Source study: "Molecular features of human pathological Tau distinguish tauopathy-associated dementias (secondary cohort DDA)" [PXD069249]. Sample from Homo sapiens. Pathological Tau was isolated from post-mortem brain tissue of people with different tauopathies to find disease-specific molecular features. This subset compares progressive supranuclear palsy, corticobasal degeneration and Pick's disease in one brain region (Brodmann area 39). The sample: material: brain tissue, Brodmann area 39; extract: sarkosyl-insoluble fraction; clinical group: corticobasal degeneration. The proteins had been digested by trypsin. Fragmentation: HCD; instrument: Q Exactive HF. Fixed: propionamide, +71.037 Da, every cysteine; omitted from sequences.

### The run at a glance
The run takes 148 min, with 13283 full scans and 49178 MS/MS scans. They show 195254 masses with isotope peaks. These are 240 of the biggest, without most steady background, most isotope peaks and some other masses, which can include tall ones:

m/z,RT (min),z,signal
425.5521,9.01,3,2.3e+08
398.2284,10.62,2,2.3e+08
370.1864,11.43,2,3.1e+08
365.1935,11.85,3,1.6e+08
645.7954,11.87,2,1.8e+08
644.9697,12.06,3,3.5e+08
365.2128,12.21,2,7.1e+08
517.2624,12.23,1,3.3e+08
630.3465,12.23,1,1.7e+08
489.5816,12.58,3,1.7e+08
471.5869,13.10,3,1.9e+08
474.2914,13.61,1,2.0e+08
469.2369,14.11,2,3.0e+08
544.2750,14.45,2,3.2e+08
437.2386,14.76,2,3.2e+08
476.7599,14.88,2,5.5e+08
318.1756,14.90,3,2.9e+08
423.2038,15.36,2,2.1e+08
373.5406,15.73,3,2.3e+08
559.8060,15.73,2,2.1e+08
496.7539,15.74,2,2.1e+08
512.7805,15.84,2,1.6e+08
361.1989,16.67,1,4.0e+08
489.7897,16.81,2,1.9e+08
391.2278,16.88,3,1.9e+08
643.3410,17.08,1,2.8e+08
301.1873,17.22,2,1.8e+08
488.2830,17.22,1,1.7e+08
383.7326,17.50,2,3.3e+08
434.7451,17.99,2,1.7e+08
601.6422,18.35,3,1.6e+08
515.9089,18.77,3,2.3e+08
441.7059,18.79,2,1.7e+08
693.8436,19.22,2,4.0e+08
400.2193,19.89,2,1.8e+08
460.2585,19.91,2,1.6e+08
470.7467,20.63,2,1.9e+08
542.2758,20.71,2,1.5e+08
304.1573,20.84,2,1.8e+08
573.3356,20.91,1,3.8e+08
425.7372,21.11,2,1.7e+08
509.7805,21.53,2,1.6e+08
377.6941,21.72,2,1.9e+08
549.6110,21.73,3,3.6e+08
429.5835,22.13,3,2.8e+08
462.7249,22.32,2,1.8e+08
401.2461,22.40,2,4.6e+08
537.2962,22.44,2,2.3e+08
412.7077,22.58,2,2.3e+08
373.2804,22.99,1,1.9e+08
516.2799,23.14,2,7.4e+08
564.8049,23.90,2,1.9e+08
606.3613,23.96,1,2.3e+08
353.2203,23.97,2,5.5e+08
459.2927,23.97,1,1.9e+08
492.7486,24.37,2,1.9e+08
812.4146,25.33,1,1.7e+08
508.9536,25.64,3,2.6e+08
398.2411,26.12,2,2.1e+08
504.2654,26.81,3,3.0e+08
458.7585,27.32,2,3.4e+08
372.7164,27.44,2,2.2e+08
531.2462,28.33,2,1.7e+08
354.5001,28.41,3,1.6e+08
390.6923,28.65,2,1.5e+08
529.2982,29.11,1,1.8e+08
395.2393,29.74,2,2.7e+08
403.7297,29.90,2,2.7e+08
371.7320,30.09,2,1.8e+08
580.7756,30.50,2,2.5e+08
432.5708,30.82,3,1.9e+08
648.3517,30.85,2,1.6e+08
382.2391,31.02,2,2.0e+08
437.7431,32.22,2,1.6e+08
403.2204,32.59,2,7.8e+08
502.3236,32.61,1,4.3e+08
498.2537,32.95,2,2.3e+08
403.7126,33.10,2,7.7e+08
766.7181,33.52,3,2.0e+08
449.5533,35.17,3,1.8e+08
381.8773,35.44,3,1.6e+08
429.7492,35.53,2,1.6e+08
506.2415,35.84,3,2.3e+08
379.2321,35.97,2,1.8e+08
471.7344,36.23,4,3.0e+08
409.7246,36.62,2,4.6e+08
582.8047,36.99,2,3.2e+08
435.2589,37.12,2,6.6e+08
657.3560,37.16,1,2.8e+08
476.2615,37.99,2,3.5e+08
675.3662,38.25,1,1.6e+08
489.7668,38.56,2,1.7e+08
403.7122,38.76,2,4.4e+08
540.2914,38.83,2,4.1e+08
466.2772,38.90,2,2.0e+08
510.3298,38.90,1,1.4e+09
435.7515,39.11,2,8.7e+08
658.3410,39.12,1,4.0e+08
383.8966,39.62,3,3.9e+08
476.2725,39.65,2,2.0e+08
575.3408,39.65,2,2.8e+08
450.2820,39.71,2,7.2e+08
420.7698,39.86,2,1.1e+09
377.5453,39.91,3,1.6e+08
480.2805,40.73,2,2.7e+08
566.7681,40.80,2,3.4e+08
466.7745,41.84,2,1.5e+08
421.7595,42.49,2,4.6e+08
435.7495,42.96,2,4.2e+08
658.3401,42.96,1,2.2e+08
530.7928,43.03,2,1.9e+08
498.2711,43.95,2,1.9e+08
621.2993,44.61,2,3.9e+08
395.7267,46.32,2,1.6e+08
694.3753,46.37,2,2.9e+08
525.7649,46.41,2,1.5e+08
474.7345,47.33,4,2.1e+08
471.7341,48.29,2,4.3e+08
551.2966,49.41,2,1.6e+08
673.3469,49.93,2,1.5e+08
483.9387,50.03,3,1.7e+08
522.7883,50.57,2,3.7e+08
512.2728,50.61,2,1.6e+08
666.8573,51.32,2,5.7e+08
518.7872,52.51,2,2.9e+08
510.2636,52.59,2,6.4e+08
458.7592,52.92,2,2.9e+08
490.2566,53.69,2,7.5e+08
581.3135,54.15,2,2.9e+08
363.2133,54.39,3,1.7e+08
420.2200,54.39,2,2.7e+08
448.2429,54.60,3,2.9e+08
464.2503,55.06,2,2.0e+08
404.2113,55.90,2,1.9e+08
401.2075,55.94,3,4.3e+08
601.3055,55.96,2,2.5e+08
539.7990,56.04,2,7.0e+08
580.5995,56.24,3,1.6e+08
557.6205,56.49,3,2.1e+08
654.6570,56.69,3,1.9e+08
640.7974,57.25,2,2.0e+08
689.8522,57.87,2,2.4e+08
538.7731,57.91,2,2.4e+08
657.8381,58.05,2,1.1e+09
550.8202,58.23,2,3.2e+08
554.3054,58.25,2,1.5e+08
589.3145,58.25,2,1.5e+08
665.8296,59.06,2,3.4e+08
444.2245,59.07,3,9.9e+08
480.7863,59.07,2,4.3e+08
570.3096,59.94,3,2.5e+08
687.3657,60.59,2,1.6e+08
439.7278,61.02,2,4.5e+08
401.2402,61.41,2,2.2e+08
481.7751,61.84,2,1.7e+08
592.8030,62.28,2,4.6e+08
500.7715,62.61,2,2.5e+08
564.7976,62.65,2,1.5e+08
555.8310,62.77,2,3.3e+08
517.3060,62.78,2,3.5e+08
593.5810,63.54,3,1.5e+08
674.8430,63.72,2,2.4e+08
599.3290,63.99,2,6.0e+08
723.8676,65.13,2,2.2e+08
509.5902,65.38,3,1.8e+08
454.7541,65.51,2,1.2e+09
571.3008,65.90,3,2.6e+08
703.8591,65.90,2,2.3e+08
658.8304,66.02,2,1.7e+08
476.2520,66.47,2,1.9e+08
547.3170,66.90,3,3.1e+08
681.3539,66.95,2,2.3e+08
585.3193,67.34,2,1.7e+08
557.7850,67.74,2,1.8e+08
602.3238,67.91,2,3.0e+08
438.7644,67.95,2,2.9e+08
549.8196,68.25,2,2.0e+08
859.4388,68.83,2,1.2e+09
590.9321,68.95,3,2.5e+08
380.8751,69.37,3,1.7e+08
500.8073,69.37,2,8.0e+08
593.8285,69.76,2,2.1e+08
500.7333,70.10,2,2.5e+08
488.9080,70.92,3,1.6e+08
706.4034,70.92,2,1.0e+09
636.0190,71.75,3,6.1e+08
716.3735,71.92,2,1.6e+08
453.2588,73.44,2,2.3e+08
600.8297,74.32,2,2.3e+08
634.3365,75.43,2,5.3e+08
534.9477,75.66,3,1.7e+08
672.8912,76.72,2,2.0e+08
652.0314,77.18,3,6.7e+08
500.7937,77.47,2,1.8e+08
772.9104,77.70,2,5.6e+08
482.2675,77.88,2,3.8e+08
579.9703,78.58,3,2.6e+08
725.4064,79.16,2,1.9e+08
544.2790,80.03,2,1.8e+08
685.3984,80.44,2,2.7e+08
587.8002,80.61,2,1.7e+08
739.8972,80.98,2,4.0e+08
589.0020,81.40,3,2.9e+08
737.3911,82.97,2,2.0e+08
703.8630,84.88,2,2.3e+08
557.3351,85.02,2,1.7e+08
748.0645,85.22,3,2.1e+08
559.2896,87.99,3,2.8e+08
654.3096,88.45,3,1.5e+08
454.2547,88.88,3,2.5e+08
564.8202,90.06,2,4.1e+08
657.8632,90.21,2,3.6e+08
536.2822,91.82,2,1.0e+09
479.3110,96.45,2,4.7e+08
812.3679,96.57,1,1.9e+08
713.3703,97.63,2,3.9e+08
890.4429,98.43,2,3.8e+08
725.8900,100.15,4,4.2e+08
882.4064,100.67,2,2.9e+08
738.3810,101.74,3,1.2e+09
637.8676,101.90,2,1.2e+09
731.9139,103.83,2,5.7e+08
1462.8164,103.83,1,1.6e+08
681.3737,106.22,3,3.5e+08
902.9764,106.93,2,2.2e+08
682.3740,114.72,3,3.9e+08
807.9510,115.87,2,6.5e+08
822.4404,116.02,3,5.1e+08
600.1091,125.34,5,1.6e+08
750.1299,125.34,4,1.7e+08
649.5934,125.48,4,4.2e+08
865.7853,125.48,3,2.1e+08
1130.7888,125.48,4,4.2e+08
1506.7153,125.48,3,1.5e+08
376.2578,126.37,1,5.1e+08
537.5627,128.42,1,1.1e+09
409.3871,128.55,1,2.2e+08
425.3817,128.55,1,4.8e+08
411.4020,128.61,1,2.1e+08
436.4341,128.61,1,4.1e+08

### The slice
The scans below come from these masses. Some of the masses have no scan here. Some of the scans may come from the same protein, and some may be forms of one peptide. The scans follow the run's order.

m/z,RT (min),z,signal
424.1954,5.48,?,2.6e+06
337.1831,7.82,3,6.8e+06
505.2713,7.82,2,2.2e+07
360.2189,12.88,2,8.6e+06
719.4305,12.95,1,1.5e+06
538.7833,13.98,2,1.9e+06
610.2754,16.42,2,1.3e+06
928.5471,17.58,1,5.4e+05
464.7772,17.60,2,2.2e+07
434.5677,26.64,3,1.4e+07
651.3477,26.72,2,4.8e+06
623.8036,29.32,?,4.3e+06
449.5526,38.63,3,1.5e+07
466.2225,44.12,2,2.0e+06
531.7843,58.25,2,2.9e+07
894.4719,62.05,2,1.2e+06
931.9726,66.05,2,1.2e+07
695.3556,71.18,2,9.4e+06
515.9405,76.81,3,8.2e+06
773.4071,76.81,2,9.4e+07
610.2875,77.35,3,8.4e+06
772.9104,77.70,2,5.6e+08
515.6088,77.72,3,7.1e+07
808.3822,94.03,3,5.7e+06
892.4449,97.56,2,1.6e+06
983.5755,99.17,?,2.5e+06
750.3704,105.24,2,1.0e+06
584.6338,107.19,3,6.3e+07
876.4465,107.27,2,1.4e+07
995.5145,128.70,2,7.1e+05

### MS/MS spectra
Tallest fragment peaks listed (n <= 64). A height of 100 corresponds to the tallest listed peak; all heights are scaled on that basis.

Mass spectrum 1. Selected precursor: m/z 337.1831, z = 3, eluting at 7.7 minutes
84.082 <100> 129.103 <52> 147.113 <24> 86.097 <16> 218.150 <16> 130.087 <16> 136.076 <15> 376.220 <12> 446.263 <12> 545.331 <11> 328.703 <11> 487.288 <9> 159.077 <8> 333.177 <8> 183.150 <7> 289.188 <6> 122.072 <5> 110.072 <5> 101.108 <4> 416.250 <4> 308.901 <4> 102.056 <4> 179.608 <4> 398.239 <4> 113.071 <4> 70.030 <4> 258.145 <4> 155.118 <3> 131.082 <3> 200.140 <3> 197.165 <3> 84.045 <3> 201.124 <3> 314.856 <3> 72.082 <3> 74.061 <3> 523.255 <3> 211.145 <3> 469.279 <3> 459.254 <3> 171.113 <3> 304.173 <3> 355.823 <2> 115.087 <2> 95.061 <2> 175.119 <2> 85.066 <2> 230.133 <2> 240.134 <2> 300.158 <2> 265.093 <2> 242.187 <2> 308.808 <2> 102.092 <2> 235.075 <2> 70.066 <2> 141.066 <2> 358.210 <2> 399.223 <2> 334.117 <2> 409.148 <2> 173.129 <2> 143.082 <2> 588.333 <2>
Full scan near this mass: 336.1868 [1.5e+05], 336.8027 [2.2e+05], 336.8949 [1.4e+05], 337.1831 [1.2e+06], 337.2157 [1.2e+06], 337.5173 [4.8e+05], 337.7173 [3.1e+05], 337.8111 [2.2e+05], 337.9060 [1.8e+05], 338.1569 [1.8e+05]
Identified fragments: 147.11 [y1 +K], 74.06 [y1^2+], 218.15 [y2 +A], 289.19 [y3 +A], 376.22 [y4 +S], 523.26 [y5 +M[Oxidation]], 242.19 [b2 +KL], 416.25 [b4 +SS], 487.29 [b5 +A], 129.10 [y1-18], 130.09 [y1-17], 200.14 [y2-18], 201.12 [y2-17], 358.21 [y4-18], 179.61 [y4-18^2+], 459.25 [y5-64], 398.24 [b4-18], 399.22 [b4-17], 469.28 [b5-18], 101.11 [a1], 84.08 [imm. K-17], 86.10 [imm. L/I]
Best hit: KLSSAM[Oxidation]SAAK [secure]

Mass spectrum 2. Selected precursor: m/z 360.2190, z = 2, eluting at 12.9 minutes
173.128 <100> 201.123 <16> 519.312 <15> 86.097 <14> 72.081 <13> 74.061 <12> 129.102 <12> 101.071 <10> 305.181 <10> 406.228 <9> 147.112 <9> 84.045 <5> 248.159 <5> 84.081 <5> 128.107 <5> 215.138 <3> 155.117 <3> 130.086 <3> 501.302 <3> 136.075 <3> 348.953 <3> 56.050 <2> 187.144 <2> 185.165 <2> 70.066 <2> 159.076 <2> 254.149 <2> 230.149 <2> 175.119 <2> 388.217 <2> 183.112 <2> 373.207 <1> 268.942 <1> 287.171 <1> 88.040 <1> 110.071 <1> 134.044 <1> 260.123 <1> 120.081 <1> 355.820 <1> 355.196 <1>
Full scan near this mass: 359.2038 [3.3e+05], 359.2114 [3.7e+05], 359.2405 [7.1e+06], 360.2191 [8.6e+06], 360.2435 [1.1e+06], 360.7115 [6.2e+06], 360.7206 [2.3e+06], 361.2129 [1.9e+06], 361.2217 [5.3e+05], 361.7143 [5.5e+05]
Identified fragments: 147.11 [y1 +K], 248.16 [y2 +T], 305.18 [y3 +G], 406.23 [y4 +T], 519.31 [y5 +L], 201.12 [b2 +TV], 129.10 [y1-18], 130.09 [y1-17], 230.15 [y2-18], 287.17 [y3-18], 388.22 [y4-18], 501.30 [y5-18], 183.11 [b2-18], 74.06 [a1], 173.13 [a2], 159.08 [internal TG], 187.14 [internal LT-28], 215.14 [internal LT], 260.12 [internal TGT], 373.21 [internal LTGT], 72.08 [imm. V], 84.08 [imm. K-17], 86.10 [imm. L/I]
Best hit: TVLTGTK [secure]

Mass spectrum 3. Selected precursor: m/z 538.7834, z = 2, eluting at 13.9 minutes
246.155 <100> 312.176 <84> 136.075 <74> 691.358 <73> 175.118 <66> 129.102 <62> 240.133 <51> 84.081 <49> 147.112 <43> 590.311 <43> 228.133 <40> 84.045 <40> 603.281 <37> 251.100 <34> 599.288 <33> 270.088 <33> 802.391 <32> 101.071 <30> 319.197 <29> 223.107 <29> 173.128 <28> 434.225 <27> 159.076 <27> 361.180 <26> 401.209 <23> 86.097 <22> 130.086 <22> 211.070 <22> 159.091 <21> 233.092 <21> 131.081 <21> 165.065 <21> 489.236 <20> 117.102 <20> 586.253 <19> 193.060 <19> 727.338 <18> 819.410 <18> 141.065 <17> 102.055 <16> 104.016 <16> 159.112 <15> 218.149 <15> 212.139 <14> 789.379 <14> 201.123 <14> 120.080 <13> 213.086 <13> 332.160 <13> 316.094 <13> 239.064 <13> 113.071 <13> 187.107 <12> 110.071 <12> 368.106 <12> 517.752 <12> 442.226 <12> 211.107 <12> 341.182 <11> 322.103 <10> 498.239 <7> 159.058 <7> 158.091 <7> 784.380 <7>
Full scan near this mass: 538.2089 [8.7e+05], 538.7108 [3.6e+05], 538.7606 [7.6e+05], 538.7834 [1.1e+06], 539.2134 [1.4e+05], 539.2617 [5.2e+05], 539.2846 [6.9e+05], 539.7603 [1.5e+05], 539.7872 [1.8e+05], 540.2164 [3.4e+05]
Identified fragments: 147.11 [y1 +K], 218.15 [y2 +A], 319.20 [y3 +T], 434.23 [y4 +D], 590.31 [y6 +GV], 691.36 [y7 +T], 819.41 [y8 +Q], 159.08 [b2 +GT], 129.10 [y1-18], 130.09 [y1-17], 201.12 [y2-17], 802.39 [y8-17], 401.21 [y8-18^2+], 141.07 [b2-18], 240.13 [b3-18], 131.08 [a2], 84.05 [imm. Q-17], 84.08 [imm. K-17], 101.07 [imm. Q]
Best hit: GTVQTGVDTAK [secure]

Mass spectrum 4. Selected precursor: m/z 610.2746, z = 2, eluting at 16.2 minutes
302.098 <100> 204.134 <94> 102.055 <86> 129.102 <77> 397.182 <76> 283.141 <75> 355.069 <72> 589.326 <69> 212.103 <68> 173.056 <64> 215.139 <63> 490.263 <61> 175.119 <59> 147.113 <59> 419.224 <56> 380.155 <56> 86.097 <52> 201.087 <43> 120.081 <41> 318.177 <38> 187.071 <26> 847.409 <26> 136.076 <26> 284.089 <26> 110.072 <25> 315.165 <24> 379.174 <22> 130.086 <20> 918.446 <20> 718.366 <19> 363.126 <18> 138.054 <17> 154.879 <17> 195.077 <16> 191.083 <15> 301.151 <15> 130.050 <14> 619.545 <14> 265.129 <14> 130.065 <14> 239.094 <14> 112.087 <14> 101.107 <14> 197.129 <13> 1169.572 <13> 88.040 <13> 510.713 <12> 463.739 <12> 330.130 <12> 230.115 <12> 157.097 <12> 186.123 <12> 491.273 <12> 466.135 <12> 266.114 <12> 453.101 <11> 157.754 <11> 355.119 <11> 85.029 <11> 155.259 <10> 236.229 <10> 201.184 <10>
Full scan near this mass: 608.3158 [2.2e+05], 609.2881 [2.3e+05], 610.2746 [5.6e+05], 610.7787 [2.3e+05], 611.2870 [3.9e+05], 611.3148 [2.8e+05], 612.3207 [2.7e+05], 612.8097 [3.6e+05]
Identified fragments: 147.11 [y1 +K], 204.13 [y2 +G], 318.18 [y3 +N], 419.22 [y4 +T], 490.26 [y5 +A], 589.33 [y6 +V], 718.37 [y7 +E], 847.41 [y8 +E], 918.45 [y9 +A], 173.06 [b2 +DG], 302.10 [b3 +E], 129.10 [y1-18], 130.09 [y1-17], 186.12 [y2-18], 301.15 [y3-17], 284.09 [b3-18], 355.12 [b4-18], 88.04 [a1], 330.13 [internal EAE], 101.11 [imm. K], 102.06 [imm. E]
Best hit: DGEAEEVATNGK [secure]

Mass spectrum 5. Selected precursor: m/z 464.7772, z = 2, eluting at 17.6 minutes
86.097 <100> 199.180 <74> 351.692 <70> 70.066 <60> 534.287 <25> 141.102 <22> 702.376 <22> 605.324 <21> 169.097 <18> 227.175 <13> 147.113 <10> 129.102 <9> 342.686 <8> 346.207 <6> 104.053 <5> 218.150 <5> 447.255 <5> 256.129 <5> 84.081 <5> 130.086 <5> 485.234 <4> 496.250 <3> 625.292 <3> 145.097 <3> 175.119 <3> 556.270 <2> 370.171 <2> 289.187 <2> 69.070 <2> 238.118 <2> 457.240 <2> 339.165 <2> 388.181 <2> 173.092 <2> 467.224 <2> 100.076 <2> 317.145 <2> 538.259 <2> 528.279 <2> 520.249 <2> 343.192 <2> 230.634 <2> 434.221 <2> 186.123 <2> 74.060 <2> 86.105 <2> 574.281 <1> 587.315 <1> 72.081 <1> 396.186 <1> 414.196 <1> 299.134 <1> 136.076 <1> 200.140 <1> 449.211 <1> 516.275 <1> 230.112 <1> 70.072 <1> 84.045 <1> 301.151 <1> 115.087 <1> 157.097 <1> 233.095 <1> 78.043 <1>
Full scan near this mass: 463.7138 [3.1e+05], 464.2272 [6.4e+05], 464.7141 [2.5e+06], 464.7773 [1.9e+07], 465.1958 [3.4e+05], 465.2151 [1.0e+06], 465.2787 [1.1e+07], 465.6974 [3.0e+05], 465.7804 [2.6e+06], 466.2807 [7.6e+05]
Identified fragments: 147.11 [y1 +K], 218.15 [y2 +A], 289.19 [y3 +A], 346.21 [y4 +G], 447.26 [y5 +T], 534.29 [y6 +S], 605.32 [y7 +A], 702.38 [y8 +P], 351.69 [y8^2+], 227.18 [b2 +II], 129.10 [y1-18], 130.09 [y1-17], 200.14 [y2-18], 516.28 [y6-18], 587.32 [y7-18], 342.69 [y8-18^2+], 199.18 [a2], 141.10 [internal PA-28], 169.10 [internal PA], 230.11 [internal TGA], 238.12 [internal PAS-18], 256.13 [internal PAS], 301.15 [internal TGAA], 317.15 [internal ASTG], 414.20 [internal PASTG], 485.23 [internal PASTGA], 70.07 [imm. P], 74.06 [imm. T], 84.08 [imm. K-17], 86.10 [imm. L/I]
Best hit: IIPASTGAAK [secure]

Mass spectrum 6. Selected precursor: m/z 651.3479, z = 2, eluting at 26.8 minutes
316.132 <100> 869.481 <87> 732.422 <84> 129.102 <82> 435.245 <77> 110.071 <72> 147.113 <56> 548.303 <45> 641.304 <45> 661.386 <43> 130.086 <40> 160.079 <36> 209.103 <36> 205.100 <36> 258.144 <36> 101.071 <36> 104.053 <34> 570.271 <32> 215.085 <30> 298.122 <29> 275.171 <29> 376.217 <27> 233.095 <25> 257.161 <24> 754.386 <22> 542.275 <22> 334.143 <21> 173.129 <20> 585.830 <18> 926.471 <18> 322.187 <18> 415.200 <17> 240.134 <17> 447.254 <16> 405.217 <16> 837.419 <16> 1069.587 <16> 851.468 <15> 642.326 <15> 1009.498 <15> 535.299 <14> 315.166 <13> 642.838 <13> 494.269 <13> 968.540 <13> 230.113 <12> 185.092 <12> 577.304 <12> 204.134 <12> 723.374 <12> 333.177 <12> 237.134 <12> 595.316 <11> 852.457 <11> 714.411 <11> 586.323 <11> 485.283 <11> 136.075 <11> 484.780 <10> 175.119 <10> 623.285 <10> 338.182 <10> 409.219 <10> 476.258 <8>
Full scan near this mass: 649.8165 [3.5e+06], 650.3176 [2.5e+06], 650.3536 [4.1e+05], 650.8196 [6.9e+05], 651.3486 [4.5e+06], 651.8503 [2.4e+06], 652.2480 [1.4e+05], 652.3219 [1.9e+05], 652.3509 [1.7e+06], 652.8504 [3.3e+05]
Identified fragments: 147.11 [y1 +K], 275.17 [y2 +Q], 376.22 [y3 +T], 447.25 [y4 +A], 548.30 [y5 +T], 661.39 [y6 +I], 732.42 [y7 +A], 869.48 [y8 +H], 435.25 [y8^2+], 968.54 [y9 +V], 484.78 [y9^2+], 1069.59 [y10 +T], 535.30 [y10^2+], 585.83 [y11^2+ +T], 233.10 [b2 +MT], 334.14 [b3 +T], 570.27 [b5 +VH], 641.30 [b6 +A], 754.39 [b7 +I], 926.47 [b9 +TA], 129.10 [y1-18], 130.09 [y1-17], 257.16 [y2-18], 258.14 [y2-17], 322.19 [y6-18^2+], 714.41 [y7-18], 851.47 [y8-18], 852.46 [y8-17], 476.26 [y9-17^2+], 577.30 [y11-17^2+], 215.09 [b2-18], 316.13 [b3-18], 415.20 [b4-18], 837.42 [b8-18], 1009.50 [b10-18], 205.10 [a2], 542.28 [a5], 642.84 [parent-17^2+], 209.10 [internal HA], 230.11 [internal TQ], 237.13 [internal VH], 338.18 [internal TVH], 409.22 [internal TVHA], 101.07 [imm. Q], 104.05 [imm. M], 110.07 [imm. H], 485.28 [y9^2+ isotope]
Best hit: MTTVHAITATQK [secure]

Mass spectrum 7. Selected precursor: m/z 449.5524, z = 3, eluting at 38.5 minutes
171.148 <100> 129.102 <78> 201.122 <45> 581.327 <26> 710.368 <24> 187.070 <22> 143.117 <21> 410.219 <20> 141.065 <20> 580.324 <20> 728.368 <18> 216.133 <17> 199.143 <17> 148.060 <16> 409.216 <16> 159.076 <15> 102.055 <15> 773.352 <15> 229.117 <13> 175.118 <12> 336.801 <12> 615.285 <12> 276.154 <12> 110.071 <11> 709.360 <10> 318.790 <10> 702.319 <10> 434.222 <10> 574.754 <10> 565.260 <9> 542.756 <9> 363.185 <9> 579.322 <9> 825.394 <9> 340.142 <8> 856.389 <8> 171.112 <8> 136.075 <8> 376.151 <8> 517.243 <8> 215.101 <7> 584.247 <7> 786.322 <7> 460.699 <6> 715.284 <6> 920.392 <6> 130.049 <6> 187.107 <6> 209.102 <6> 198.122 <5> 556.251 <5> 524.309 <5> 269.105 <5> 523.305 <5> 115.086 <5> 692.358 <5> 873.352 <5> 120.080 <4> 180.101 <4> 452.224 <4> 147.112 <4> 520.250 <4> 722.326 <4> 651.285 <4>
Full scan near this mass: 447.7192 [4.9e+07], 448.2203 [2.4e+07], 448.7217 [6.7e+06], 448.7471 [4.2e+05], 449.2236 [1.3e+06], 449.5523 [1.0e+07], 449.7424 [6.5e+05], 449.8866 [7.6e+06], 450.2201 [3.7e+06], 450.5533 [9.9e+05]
Identified fragments: 148.06 [y1 +E], 276.15 [y2 +K], 363.19 [y3 +S], 434.22 [y4 +A], 565.26 [y5 +M], 702.32 [y6 +H], 773.35 [y7 +A], 920.39 [y8 +M[Oxidation]], 460.70 [y8^2+], 517.24 [y9^2+ +L], 574.75 [y10^2+ +D], 199.14 [b2 +VV], 130.05 [y1-18], 209.10 [y4-17^2+], 856.39 [y8-64], 542.76 [y10-64^2+], 615.29 [y11-18^2+], 581.33 [b6-64], 171.15 [a2], 340.14 [internal AHM], 376.15 [internal DLM[Oxidation]], 102.06 [imm. E], 110.07 [imm. H]
Best hit: VVDLM[Oxidation]AHMASKE [secure]

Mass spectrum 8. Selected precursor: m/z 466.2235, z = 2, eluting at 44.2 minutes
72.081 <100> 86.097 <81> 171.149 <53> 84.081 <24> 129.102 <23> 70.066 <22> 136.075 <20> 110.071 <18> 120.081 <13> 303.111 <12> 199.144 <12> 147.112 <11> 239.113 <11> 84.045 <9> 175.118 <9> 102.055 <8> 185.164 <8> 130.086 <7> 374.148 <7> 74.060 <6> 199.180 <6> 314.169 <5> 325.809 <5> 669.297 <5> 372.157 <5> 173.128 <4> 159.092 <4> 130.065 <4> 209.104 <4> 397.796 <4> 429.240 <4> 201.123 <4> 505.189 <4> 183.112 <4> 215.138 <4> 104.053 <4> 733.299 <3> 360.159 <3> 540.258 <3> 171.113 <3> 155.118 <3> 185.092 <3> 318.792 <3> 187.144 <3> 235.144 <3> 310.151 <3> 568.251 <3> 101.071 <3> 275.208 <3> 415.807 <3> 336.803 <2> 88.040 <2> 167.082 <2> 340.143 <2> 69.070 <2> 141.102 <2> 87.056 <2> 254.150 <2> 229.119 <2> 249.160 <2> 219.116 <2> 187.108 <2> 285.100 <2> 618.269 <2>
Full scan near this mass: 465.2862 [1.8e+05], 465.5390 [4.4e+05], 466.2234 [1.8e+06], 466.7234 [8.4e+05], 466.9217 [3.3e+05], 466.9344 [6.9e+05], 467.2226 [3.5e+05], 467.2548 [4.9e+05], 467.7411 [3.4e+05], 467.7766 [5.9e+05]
Identified fragments: 303.11 [y2 +HM[Oxidation]], 374.15 [y3 +A], 505.19 [y4 +M], 618.27 [y5 +L], 733.30 [y6 +D], 199.14 [b2 +VV], 314.17 [b3 +D], 102.06 [y1-64], 239.11 [y2-64], 285.10 [y2-18], 310.15 [y3-64], 669.30 [y6-64], 171.15 [a2], 201.12 [internal DL-28], 209.10 [internal AH], 229.12 [internal DL], 340.14 [internal MAH], 360.16 [internal DLM], 72.08 [imm. V], 86.10 [imm. L/I], 88.04 [imm. D], 104.05 [imm. M], 110.07 [imm. H]
Best hit: VVDLMAHM[Oxidation] [uncertain]; alternatively VVDLMAH[Oxidation]M [outside chance]

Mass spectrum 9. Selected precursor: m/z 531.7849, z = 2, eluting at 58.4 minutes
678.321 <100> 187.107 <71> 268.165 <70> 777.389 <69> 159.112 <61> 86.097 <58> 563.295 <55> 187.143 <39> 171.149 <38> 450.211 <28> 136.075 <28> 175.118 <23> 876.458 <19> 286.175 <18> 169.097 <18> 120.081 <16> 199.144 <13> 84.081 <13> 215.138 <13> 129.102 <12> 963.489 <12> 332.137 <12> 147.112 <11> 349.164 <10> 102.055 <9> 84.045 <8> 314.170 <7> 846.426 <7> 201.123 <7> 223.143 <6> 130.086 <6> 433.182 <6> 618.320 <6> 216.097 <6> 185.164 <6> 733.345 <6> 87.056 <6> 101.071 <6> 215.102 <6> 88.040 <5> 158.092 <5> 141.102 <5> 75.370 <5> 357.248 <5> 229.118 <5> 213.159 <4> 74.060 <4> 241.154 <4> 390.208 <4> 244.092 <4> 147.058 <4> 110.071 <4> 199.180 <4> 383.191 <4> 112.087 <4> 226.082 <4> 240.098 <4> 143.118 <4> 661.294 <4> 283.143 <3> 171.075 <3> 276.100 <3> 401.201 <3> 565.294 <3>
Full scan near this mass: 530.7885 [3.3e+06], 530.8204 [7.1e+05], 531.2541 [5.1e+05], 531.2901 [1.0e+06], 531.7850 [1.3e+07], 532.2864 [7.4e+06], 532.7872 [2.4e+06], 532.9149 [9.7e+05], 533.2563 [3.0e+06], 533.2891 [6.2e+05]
Identified fragments: 175.12 [y1 +R], 349.16 [y2 +C], 450.21 [y3 +T], 563.30 [y4 +L], 678.32 [y5 +D], 777.39 [y6 +V], 876.46 [y7 +V], 963.49 [y8 +S], 187.11 [b2 +VS], 286.18 [b3 +V], 158.09 [y1-17], 332.14 [y2-17], 433.18 [y3-17], 661.29 [y5-17], 169.10 [b2-18], 268.17 [b3-18], 159.11 [a2], 171.15 [internal VV-28], 187.14 [internal LT-28], 199.14 [internal VV], 201.12 [internal DL-28], 215.10 [internal VD], 215.14 [internal LT], 229.12 [internal DL], 276.10 [internal TC], 314.17 [internal VVD], 401.20 [internal SVVD], 74.06 [imm. T], 86.10 [imm. L/I], 88.04 [imm. D], 112.09 [imm. R-17]
Best hit: VSVVDLTCR [secure]

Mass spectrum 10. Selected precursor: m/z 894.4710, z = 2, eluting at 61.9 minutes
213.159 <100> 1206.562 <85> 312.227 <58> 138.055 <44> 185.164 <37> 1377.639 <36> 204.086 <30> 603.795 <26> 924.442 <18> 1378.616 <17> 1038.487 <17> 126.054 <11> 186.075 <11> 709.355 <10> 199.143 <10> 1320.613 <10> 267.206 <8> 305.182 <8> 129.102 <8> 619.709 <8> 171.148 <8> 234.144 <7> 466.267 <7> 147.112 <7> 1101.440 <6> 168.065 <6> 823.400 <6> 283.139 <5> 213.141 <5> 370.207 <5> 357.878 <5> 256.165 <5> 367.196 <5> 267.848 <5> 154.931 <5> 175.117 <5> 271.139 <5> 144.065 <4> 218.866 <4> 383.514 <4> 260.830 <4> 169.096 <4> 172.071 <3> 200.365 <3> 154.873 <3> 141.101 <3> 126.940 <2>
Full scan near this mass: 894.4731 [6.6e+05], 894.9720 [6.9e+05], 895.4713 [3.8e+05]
Identified fragments: nothing assigned
Best hit: none found

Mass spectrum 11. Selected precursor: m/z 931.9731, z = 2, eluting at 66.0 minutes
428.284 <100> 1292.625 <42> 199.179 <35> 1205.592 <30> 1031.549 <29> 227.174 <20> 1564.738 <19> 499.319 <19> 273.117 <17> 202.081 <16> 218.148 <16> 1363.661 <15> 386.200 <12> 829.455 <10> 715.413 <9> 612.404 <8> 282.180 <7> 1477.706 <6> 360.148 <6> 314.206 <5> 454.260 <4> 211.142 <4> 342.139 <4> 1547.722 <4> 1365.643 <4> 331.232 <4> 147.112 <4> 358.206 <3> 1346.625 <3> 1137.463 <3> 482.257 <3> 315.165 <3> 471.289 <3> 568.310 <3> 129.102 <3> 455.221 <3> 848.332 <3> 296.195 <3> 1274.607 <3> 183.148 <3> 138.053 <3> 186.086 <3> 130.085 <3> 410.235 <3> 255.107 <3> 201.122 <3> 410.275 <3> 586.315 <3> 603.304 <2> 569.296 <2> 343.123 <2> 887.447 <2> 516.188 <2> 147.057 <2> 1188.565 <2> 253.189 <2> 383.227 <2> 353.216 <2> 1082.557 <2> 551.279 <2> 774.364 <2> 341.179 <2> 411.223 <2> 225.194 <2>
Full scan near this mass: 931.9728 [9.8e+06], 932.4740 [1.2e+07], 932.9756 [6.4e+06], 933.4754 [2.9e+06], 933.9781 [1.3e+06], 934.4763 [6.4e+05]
Identified fragments: 147.11 [y1 +K], 218.15 [y2 +A], 331.23 [y3 +L], 428.28 [y4 +P], 499.32 [y5 +A], 612.40 [y6 +L], 1363.66 [y12], 227.17 [b2 +II], 314.21 [b3 +S], 586.32 [b6 +NAS], 129.10 [y1-18], 130.09 [y1-17], 201.12 [y2-17], 410.28 [y4-18], 296.20 [b3-18], 410.24 [b4-18], 411.22 [b4-17], 482.26 [b5-17], 568.31 [b6-18], 199.18 [a2], 183.15 [internal PL-28], 186.09 [internal NA], 202.08 [internal SN], 211.14 [internal PL], 255.11 [internal SNA-18], 273.12 [internal SNA], 282.18 [internal LAP], 315.17 [internal ISN], 353.22 [internal APLA], 360.15 [internal SNAS], 386.20 [internal ISNA]
Best hit: IISNASCTTNCLAPLAK as its M+1 isotope [favoured]

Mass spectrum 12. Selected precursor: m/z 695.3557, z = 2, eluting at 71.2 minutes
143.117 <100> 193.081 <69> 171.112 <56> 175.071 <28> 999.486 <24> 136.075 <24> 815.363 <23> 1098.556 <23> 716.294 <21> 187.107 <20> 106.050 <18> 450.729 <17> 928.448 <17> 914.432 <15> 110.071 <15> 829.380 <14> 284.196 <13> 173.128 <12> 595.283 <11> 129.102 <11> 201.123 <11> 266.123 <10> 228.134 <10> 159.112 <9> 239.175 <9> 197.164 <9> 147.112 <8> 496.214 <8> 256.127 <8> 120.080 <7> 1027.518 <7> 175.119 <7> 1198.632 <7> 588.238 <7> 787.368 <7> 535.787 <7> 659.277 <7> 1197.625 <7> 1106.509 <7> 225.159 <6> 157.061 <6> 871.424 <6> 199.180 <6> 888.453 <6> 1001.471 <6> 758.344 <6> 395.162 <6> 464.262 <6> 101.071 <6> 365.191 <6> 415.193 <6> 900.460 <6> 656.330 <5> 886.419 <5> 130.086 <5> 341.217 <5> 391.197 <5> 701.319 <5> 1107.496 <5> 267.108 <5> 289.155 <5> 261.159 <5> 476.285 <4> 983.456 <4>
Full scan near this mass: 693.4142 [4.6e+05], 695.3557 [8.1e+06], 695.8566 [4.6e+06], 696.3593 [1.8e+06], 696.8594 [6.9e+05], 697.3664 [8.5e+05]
Identified fragments: 106.05 [y1 +S], 193.08 [y2 +S], 656.33 [y6], 886.42 [y8 +TE], 1106.51 [y10 +GY], 171.11 [b2 +GI], 284.20 [b3 +L], 341.22 [b4 +G], 871.42 [b8], 999.49 [b9 +Q], 1098.56 [b10 +V], 1197.63 [b11 +V], 175.07 [y2-18], 143.12 [a2], 159.11 [internal VS-28], 187.11 [internal VS], 228.13 [internal QV], 266.12 [internal HQ], 267.11 [internal EH], 365.19 [internal HQV], 464.26 [internal HQVV], 496.21 [internal TEHQ], 101.07 [imm. Q], 110.07 [imm. H], 136.08 [imm. Y], 1198.63 [b11 isotope]
Best hit: GILGYTEHQVVSS [secure]

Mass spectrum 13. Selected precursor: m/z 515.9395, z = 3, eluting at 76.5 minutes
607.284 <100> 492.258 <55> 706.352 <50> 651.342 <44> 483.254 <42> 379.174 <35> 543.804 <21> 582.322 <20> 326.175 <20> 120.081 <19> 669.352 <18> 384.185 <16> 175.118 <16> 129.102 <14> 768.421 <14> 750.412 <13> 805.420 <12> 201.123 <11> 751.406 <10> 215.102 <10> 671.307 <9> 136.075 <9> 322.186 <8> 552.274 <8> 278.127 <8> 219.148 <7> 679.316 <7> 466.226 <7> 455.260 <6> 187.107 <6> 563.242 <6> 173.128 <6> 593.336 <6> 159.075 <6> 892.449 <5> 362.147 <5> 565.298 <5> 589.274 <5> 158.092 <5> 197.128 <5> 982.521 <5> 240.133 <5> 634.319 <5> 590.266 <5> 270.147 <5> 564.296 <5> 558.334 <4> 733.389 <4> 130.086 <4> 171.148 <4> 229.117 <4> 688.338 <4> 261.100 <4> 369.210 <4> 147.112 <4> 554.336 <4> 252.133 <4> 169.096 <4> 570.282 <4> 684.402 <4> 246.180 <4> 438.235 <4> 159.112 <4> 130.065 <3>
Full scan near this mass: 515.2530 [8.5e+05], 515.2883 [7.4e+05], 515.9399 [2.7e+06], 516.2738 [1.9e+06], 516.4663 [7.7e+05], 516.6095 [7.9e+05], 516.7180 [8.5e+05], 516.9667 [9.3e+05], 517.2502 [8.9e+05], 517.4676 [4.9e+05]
Identified fragments: 197.13 [b2 +VP], 369.21 [b4 +TA], 483.25 [b5 +N], 582.32 [b6 +V], 669.35 [b7 +S], 768.42 [b8 +V], 982.52 [b10 +VD], 158.09 [y1-18], 159.08 [y1-17], 466.23 [b5-17], 565.30 [b6-17], 651.34 [b7-18], 750.41 [b8-18], 751.41 [b8-17], 455.26 [a5], 384.19 [internal PTAN], 570.28 [internal PTANVS]
Best hit: VPTANVSVVDLTCR[Deamidated] [probable]

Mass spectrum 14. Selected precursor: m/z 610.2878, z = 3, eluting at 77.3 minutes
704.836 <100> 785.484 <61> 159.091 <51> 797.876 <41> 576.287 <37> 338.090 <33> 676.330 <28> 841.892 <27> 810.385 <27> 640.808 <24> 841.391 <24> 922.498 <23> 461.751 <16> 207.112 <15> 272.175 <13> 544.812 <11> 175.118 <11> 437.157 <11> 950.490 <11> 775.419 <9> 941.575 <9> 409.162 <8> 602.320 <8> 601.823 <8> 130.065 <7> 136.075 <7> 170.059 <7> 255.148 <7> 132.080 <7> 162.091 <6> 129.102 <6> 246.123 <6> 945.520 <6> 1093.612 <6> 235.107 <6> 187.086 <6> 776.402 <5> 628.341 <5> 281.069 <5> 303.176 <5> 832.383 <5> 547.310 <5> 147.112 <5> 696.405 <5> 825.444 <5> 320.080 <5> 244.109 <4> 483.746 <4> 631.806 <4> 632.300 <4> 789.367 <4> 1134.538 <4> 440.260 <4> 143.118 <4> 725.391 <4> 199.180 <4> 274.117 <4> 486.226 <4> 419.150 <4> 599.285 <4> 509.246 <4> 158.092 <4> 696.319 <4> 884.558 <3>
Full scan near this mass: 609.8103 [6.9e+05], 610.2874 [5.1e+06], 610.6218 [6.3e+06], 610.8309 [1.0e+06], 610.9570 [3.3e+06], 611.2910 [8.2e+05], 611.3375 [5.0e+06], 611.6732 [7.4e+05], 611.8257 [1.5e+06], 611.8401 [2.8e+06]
Identified fragments: 175.12 [y1 +R], 509.25 [y5], 810.39 [y8 +PGF], 483.75 [y9^2+ +R], 576.29 [y11^2+ +GQ], 640.81 [y12^2+ +E], 676.33 [y13^2+ +A], 704.84 [y14^2+ +G], 797.88 [y15^2+ +W], 841.39 [y16^2+ +S], 235.11 [b2 +FS], 158.09 [y1-17], 1134.54 [y11-17], 631.81 [y12-18^2+], 632.30 [y12-17^2+], 789.37 [y15-17^2+], 832.38 [y16-18^2+], 207.11 [a2], 244.11 [internal WG], 246.12 [internal SW-28], 274.12 [internal SW], 136.08 [imm. Y], 159.09 [imm. W], 841.89 [y16^2+ isotope]
Best hit: FSWGAEGQRPGFGYGGR [secure]

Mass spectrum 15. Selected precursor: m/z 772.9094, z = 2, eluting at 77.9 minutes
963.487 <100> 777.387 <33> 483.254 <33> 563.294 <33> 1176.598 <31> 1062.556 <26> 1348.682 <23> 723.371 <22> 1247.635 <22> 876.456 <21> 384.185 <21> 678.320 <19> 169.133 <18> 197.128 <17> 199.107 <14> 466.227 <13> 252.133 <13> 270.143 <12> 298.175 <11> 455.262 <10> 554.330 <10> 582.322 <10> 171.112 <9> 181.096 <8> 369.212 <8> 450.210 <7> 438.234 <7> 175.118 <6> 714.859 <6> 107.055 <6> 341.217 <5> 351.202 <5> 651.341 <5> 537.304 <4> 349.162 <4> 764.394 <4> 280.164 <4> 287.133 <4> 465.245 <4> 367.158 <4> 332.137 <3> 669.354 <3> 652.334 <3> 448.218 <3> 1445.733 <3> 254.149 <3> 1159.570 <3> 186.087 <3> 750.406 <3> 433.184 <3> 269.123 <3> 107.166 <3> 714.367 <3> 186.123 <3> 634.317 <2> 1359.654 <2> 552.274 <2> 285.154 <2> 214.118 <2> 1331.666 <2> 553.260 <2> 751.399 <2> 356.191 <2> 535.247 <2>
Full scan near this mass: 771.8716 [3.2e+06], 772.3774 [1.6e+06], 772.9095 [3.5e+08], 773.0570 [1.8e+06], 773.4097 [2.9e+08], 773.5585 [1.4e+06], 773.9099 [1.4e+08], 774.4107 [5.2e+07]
Compared with scan 13, the neutral mass is about 0.99 Da lighter. Shared peaks include scan 13's b2, b4, b5, b6 and b7.
Identified fragments: 175.12 [y1 +R], 349.16 [y2 +C], 450.21 [y3 +T], 563.29 [y4 +L], 678.32 [y5 +D], 777.39 [y6 +V], 876.46 [y7 +V], 963.49 [y8 +S], 1062.56 [y9 +V], 1176.60 [y10 +N], 1247.64 [y11 +A], 1348.68 [y12 +T], 1445.73 [y13 +P], 723.37 [y13^2+], 197.13 [b2 +VP], 298.18 [b3 +T], 369.21 [b4 +A], 483.25 [b5 +N], 582.32 [b6 +V], 669.35 [b7 +S], 332.14 [y2-17], 433.18 [y3-17], 1159.57 [y10-17], 1331.67 [y12-17], 714.37 [y13-18^2+], 714.86 [y13-17^2+], 280.16 [b3-18], 351.20 [b4-18], 465.25 [b5-18], 466.23 [b5-17], 651.34 [b7-18], 750.41 [b8-18], 751.40 [b8-17], 169.13 [a2], 341.22 [a4], 455.26 [a5], 554.33 [a6], 764.39 [parent-17^2+], 171.11 [internal PT-28], 181.10 [internal PT-18], 186.09 [internal AN], 186.12 [internal NV-28], 199.11 [internal PT], 214.12 [internal NV], 252.13 [internal PTA-18], 269.12 [internal TAN-18], 270.14 [internal PTA], 285.15 [internal ANV], 287.13 [internal TAN], 384.19 [internal PTAN]
Best hit: VPTANVSVVDLTCR [secure]

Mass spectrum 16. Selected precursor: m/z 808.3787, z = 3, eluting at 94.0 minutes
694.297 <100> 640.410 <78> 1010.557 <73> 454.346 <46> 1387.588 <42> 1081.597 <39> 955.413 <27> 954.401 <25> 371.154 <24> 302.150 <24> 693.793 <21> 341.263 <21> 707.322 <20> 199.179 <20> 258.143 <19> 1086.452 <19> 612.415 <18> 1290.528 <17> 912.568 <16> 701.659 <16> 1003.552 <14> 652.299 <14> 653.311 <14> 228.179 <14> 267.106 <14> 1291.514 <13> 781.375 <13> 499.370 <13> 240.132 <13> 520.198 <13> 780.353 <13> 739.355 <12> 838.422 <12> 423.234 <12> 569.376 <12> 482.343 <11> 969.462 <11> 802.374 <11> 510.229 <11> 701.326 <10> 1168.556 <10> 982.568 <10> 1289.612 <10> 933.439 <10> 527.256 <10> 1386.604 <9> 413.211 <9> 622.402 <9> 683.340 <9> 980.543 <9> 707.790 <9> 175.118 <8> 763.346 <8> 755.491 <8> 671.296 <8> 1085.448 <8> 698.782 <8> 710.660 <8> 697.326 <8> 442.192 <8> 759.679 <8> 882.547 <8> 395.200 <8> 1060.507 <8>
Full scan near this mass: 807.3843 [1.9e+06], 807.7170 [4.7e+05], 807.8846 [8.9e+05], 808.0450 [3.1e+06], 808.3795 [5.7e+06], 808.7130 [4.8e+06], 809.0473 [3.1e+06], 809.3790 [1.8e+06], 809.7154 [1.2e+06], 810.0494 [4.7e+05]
Identified fragments: nothing assigned
Best hit: no reliable match

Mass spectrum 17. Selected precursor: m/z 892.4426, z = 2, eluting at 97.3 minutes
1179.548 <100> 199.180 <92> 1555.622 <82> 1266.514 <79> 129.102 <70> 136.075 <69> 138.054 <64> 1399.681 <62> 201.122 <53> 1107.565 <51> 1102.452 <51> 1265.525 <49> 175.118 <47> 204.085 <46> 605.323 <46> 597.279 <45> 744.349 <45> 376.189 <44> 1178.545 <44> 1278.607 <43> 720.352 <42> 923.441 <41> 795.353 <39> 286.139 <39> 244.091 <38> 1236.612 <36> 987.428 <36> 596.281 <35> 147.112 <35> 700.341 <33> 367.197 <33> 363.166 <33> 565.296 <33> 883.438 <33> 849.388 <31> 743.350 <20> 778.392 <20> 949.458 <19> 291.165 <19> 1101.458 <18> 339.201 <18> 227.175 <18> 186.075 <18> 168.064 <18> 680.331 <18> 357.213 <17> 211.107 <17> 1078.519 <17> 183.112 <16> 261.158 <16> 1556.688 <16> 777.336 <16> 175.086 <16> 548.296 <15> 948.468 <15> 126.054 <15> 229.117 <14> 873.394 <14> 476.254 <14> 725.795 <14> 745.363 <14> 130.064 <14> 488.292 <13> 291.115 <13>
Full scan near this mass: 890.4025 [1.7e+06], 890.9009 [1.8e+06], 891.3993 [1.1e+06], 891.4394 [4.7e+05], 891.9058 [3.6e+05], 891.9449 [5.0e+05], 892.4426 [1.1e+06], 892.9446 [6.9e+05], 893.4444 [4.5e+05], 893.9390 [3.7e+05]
Identified fragments: 147.11 [y1 +K], 565.30 [y4 +SW[Dioxidation]L], 680.33 [y5 +D], 795.35 [y6 +D], 923.44 [y7 +K], 1107.57 [y9 +AL], 1236.61 [y10 +E], 1399.68 [y11 +Y], 700.34 [y11^2+], 778.39 [y13^2+ +GV], 229.12 [b2 +EV], 286.14 [b3 +G], 129.10 [y1-18], 777.34 [y6-18], 211.11 [b2-18], 367.20 [b4-18], 201.12 [a2], 883.44 [parent-18^2+], 357.21 [internal LKD], 136.08 [imm. Y]
Best hit: EVGVYEALKDDSW[Dioxidation]LK [probable]

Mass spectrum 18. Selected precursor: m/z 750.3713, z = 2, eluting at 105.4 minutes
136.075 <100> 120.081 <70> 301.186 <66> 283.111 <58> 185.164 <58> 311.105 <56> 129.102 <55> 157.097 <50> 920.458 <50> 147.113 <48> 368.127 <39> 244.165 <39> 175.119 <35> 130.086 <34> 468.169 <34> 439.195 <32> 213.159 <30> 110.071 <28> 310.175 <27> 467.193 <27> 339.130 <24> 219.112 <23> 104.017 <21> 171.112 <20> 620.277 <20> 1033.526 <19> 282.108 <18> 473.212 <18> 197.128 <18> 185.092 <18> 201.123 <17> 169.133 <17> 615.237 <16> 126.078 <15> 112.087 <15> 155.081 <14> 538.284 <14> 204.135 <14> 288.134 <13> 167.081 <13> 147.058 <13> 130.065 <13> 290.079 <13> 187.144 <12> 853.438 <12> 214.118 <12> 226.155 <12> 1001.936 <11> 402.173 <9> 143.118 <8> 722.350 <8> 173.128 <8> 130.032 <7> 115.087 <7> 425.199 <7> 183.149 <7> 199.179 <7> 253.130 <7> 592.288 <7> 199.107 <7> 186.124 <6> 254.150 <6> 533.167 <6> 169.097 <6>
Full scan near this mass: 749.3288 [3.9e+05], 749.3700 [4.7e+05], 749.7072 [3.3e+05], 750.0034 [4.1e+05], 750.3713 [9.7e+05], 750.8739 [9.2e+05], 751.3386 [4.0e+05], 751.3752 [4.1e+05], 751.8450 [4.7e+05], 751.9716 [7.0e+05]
Identified fragments: 147.11 [y1 +K], 204.14 [y2 +G], 301.19 [y3 +P], 920.46 [y8], 311.11 [b2 +M[Oxidation]Y], 368.13 [b3 +G], 467.19 [b4 +V], 129.10 [y1-18], 130.09 [y1-17], 186.12 [y2-18], 283.11 [a2], 402.17 [internal PW[Trp->Kynurenin]N], 473.21 [internal PW[Trp->Kynurenin]NA], 620.28 [internal PW[Trp->Kynurenin]NAF], 120.08 [imm. F], 136.08 [imm. Y]
Best hit: M[Oxidation]YGVLPW[Trp->Kynurenin]NAFPGK [probable]

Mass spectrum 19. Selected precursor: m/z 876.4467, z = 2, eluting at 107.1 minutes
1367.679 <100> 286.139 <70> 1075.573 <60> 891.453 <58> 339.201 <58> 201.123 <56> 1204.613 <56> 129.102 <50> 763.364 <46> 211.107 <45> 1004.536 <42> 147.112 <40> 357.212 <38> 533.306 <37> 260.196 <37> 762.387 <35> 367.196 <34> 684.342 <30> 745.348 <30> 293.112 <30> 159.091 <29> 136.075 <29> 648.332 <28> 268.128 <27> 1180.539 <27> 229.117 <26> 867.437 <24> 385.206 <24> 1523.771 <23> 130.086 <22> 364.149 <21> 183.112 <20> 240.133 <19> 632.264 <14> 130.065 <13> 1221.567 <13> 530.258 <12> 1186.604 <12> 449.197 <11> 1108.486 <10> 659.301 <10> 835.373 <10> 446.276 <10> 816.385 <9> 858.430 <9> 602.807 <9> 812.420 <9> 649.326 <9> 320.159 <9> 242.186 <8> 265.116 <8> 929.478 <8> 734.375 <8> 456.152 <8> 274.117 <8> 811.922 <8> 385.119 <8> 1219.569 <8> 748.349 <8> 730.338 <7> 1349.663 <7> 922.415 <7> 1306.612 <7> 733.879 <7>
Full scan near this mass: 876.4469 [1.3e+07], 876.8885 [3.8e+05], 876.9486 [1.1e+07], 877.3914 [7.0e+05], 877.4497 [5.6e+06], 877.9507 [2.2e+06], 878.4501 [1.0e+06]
Relative to scan 17, the neutral mass is about 31.99 Da lighter. The peaks in common include that scan's b2, b3 and y1. Moved by the same mass: that scan's y4 to 533.31, y5 to 648.33, y6 to 763.36, y7 to 891.45, y9 to 1075.57.
Identified fragments: 147.11 [y1 +K], 260.20 [y2 +L], 446.28 [y3 +W], 533.31 [y4 +S], 648.33 [y5 +D], 763.36 [y6 +D], 891.45 [y7 +K], 1004.54 [y8 +L], 1075.57 [y9 +A], 1204.61 [y10 +E], 602.81 [y10^2+], 1367.68 [y11 +Y], 684.34 [y11^2+], 733.88 [y12^2+ +V], 1523.77 [y13 +G], 762.39 [y13^2+], 811.92 [y14^2+ +V], 229.12 [b2 +EV], 286.14 [b3 +G], 385.21 [b4 +V], 748.35 [b7 +YEA], 1219.57 [b11], 1306.61 [b12 +S], 129.10 [y1-18], 130.09 [y1-17], 242.19 [y2-18], 745.35 [y6-18], 1186.60 [y10-18], 1349.66 [y11-18], 211.11 [b2-18], 268.13 [b3-18], 367.20 [b4-18], 530.26 [b5-18], 659.30 [b6-18], 730.34 [b7-18], 201.12 [a2], 357.21 [a4], 867.44 [parent-18^2+], 265.12 [internal YE-28], 274.12 [internal SW], 293.11 [internal YE], 320.16 [internal GVY], 364.15 [internal YEA], 136.08 [imm. Y], 159.09 [imm. W], 734.38 [y12^2+ isotope], 812.42 [y14^2+ isotope]
Best hit: EVGVYEALKDDSWLK [secure]

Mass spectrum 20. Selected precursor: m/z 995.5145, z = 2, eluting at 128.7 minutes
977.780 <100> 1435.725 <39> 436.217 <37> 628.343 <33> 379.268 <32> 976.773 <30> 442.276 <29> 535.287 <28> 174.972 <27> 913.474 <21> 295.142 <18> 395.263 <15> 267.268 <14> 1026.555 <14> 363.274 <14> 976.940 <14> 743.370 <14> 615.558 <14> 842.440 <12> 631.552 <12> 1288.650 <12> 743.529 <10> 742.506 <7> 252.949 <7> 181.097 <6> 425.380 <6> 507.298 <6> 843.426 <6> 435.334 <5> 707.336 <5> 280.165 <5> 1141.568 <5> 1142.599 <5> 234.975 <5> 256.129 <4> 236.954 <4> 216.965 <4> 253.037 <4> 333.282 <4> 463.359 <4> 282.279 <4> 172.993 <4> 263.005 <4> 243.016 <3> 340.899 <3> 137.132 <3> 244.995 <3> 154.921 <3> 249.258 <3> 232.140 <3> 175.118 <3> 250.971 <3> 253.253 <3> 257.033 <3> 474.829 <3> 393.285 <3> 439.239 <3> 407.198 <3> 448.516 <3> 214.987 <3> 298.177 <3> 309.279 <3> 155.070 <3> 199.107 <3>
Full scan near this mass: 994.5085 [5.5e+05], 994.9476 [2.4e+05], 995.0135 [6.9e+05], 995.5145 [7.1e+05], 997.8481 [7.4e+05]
Identified fragments: 175.12 [y1 +R], 913.47 [b9], 1026.56 [b10 +L], 1288.65 [b12 +DF], 843.43 [y16-18^2+]
Best hit: ERTGEALGVLDFNIGQNR as its M+1 isotope [favoured]

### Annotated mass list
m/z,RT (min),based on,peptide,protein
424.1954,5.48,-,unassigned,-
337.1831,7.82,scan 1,KLSSAM[Oxidation]SAAK,MDH1
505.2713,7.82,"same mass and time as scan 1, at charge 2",KLSSAM[Oxidation]SAAK,MDH1
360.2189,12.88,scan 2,TVLTGTK,PLIN4
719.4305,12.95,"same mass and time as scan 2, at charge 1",TVLTGTK,PLIN4
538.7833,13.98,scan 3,GTVQTGVDTAK,PLIN4
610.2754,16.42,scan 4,DGEAEEVATNGK,PADI2
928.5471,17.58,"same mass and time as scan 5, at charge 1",IIPASTGAAK,GAPDH (or a close relative)
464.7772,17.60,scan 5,IIPASTGAAK,GAPDH (or a close relative)
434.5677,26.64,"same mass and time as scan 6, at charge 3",MTTVHAITATQK,GAPDH
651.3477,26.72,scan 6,MTTVHAITATQK,GAPDH
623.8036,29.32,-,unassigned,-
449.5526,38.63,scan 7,VVDLM[Oxidation]AHMASKE,GAPDH
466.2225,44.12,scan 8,VVDLMAHM[Oxidation] (only a guess),"GAPDH, if the peptide is right"
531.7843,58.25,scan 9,VSVVDLTCR,GAPDH (or a close relative)
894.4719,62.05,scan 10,unassigned,-
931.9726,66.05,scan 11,IISNASCTTNCLAPLAK as its M+1 isotope (uncertain),"GAPDH, if the peptide is right"
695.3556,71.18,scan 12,GILGYTEHQVVSS,GAPDH
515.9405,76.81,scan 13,VPTANVSVVDLTCR[Deamidated],GAPDH
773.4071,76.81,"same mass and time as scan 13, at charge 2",VPTANVSVVDLTCR[Deamidated],GAPDH
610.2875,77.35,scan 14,FSWGAEGQRPGFGYGGR,MBP
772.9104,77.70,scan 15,VPTANVSVVDLTCR,GAPDH
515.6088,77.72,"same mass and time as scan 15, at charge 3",VPTANVSVVDLTCR,GAPDH
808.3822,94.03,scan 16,unassigned,-
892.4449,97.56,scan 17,EVGVYEALKDDSW[Dioxidation]LK,MDH1
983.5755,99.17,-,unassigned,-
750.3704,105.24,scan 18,M[Oxidation]YGVLPW[Trp->Kynurenin]NAFPGK,PLP1
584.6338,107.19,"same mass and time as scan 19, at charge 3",EVGVYEALKDDSWLK,MDH1
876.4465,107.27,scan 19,EVGVYEALKDDSWLK,MDH1
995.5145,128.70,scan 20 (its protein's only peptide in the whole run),ERTGEALGVLDFNIGQNR as its M+1 isotope (uncertain),"EFCAB5, if the peptide is right (rests on one peptide)"

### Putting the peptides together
- Scans 1, 17 and 19: 2 peptides of Malate dehydrogenase, cytoplasmic (MDH1, P40925). These scans cover residues 206-220 and 239-248 of its 334 residues.
- Scans 2 and 3: 2 peptides of Perilipin-4 (PLIN4, Q96Q06). These scans cover residues 196-202 and 944-954 of its 1371 residues.
- Scans 5, 6, 7, 9, 12, 13 and 15: 6 peptides of Glyceraldehyde-3-phosphate dehydrogenase (GAPDH, P04406). These scans cover residues 175-186, 206-215, 235-248, 272-284 and 324-335 of its 335 residues. 2 of the peptides could also come from a close relative. Scans 8 and 11 may belong here too.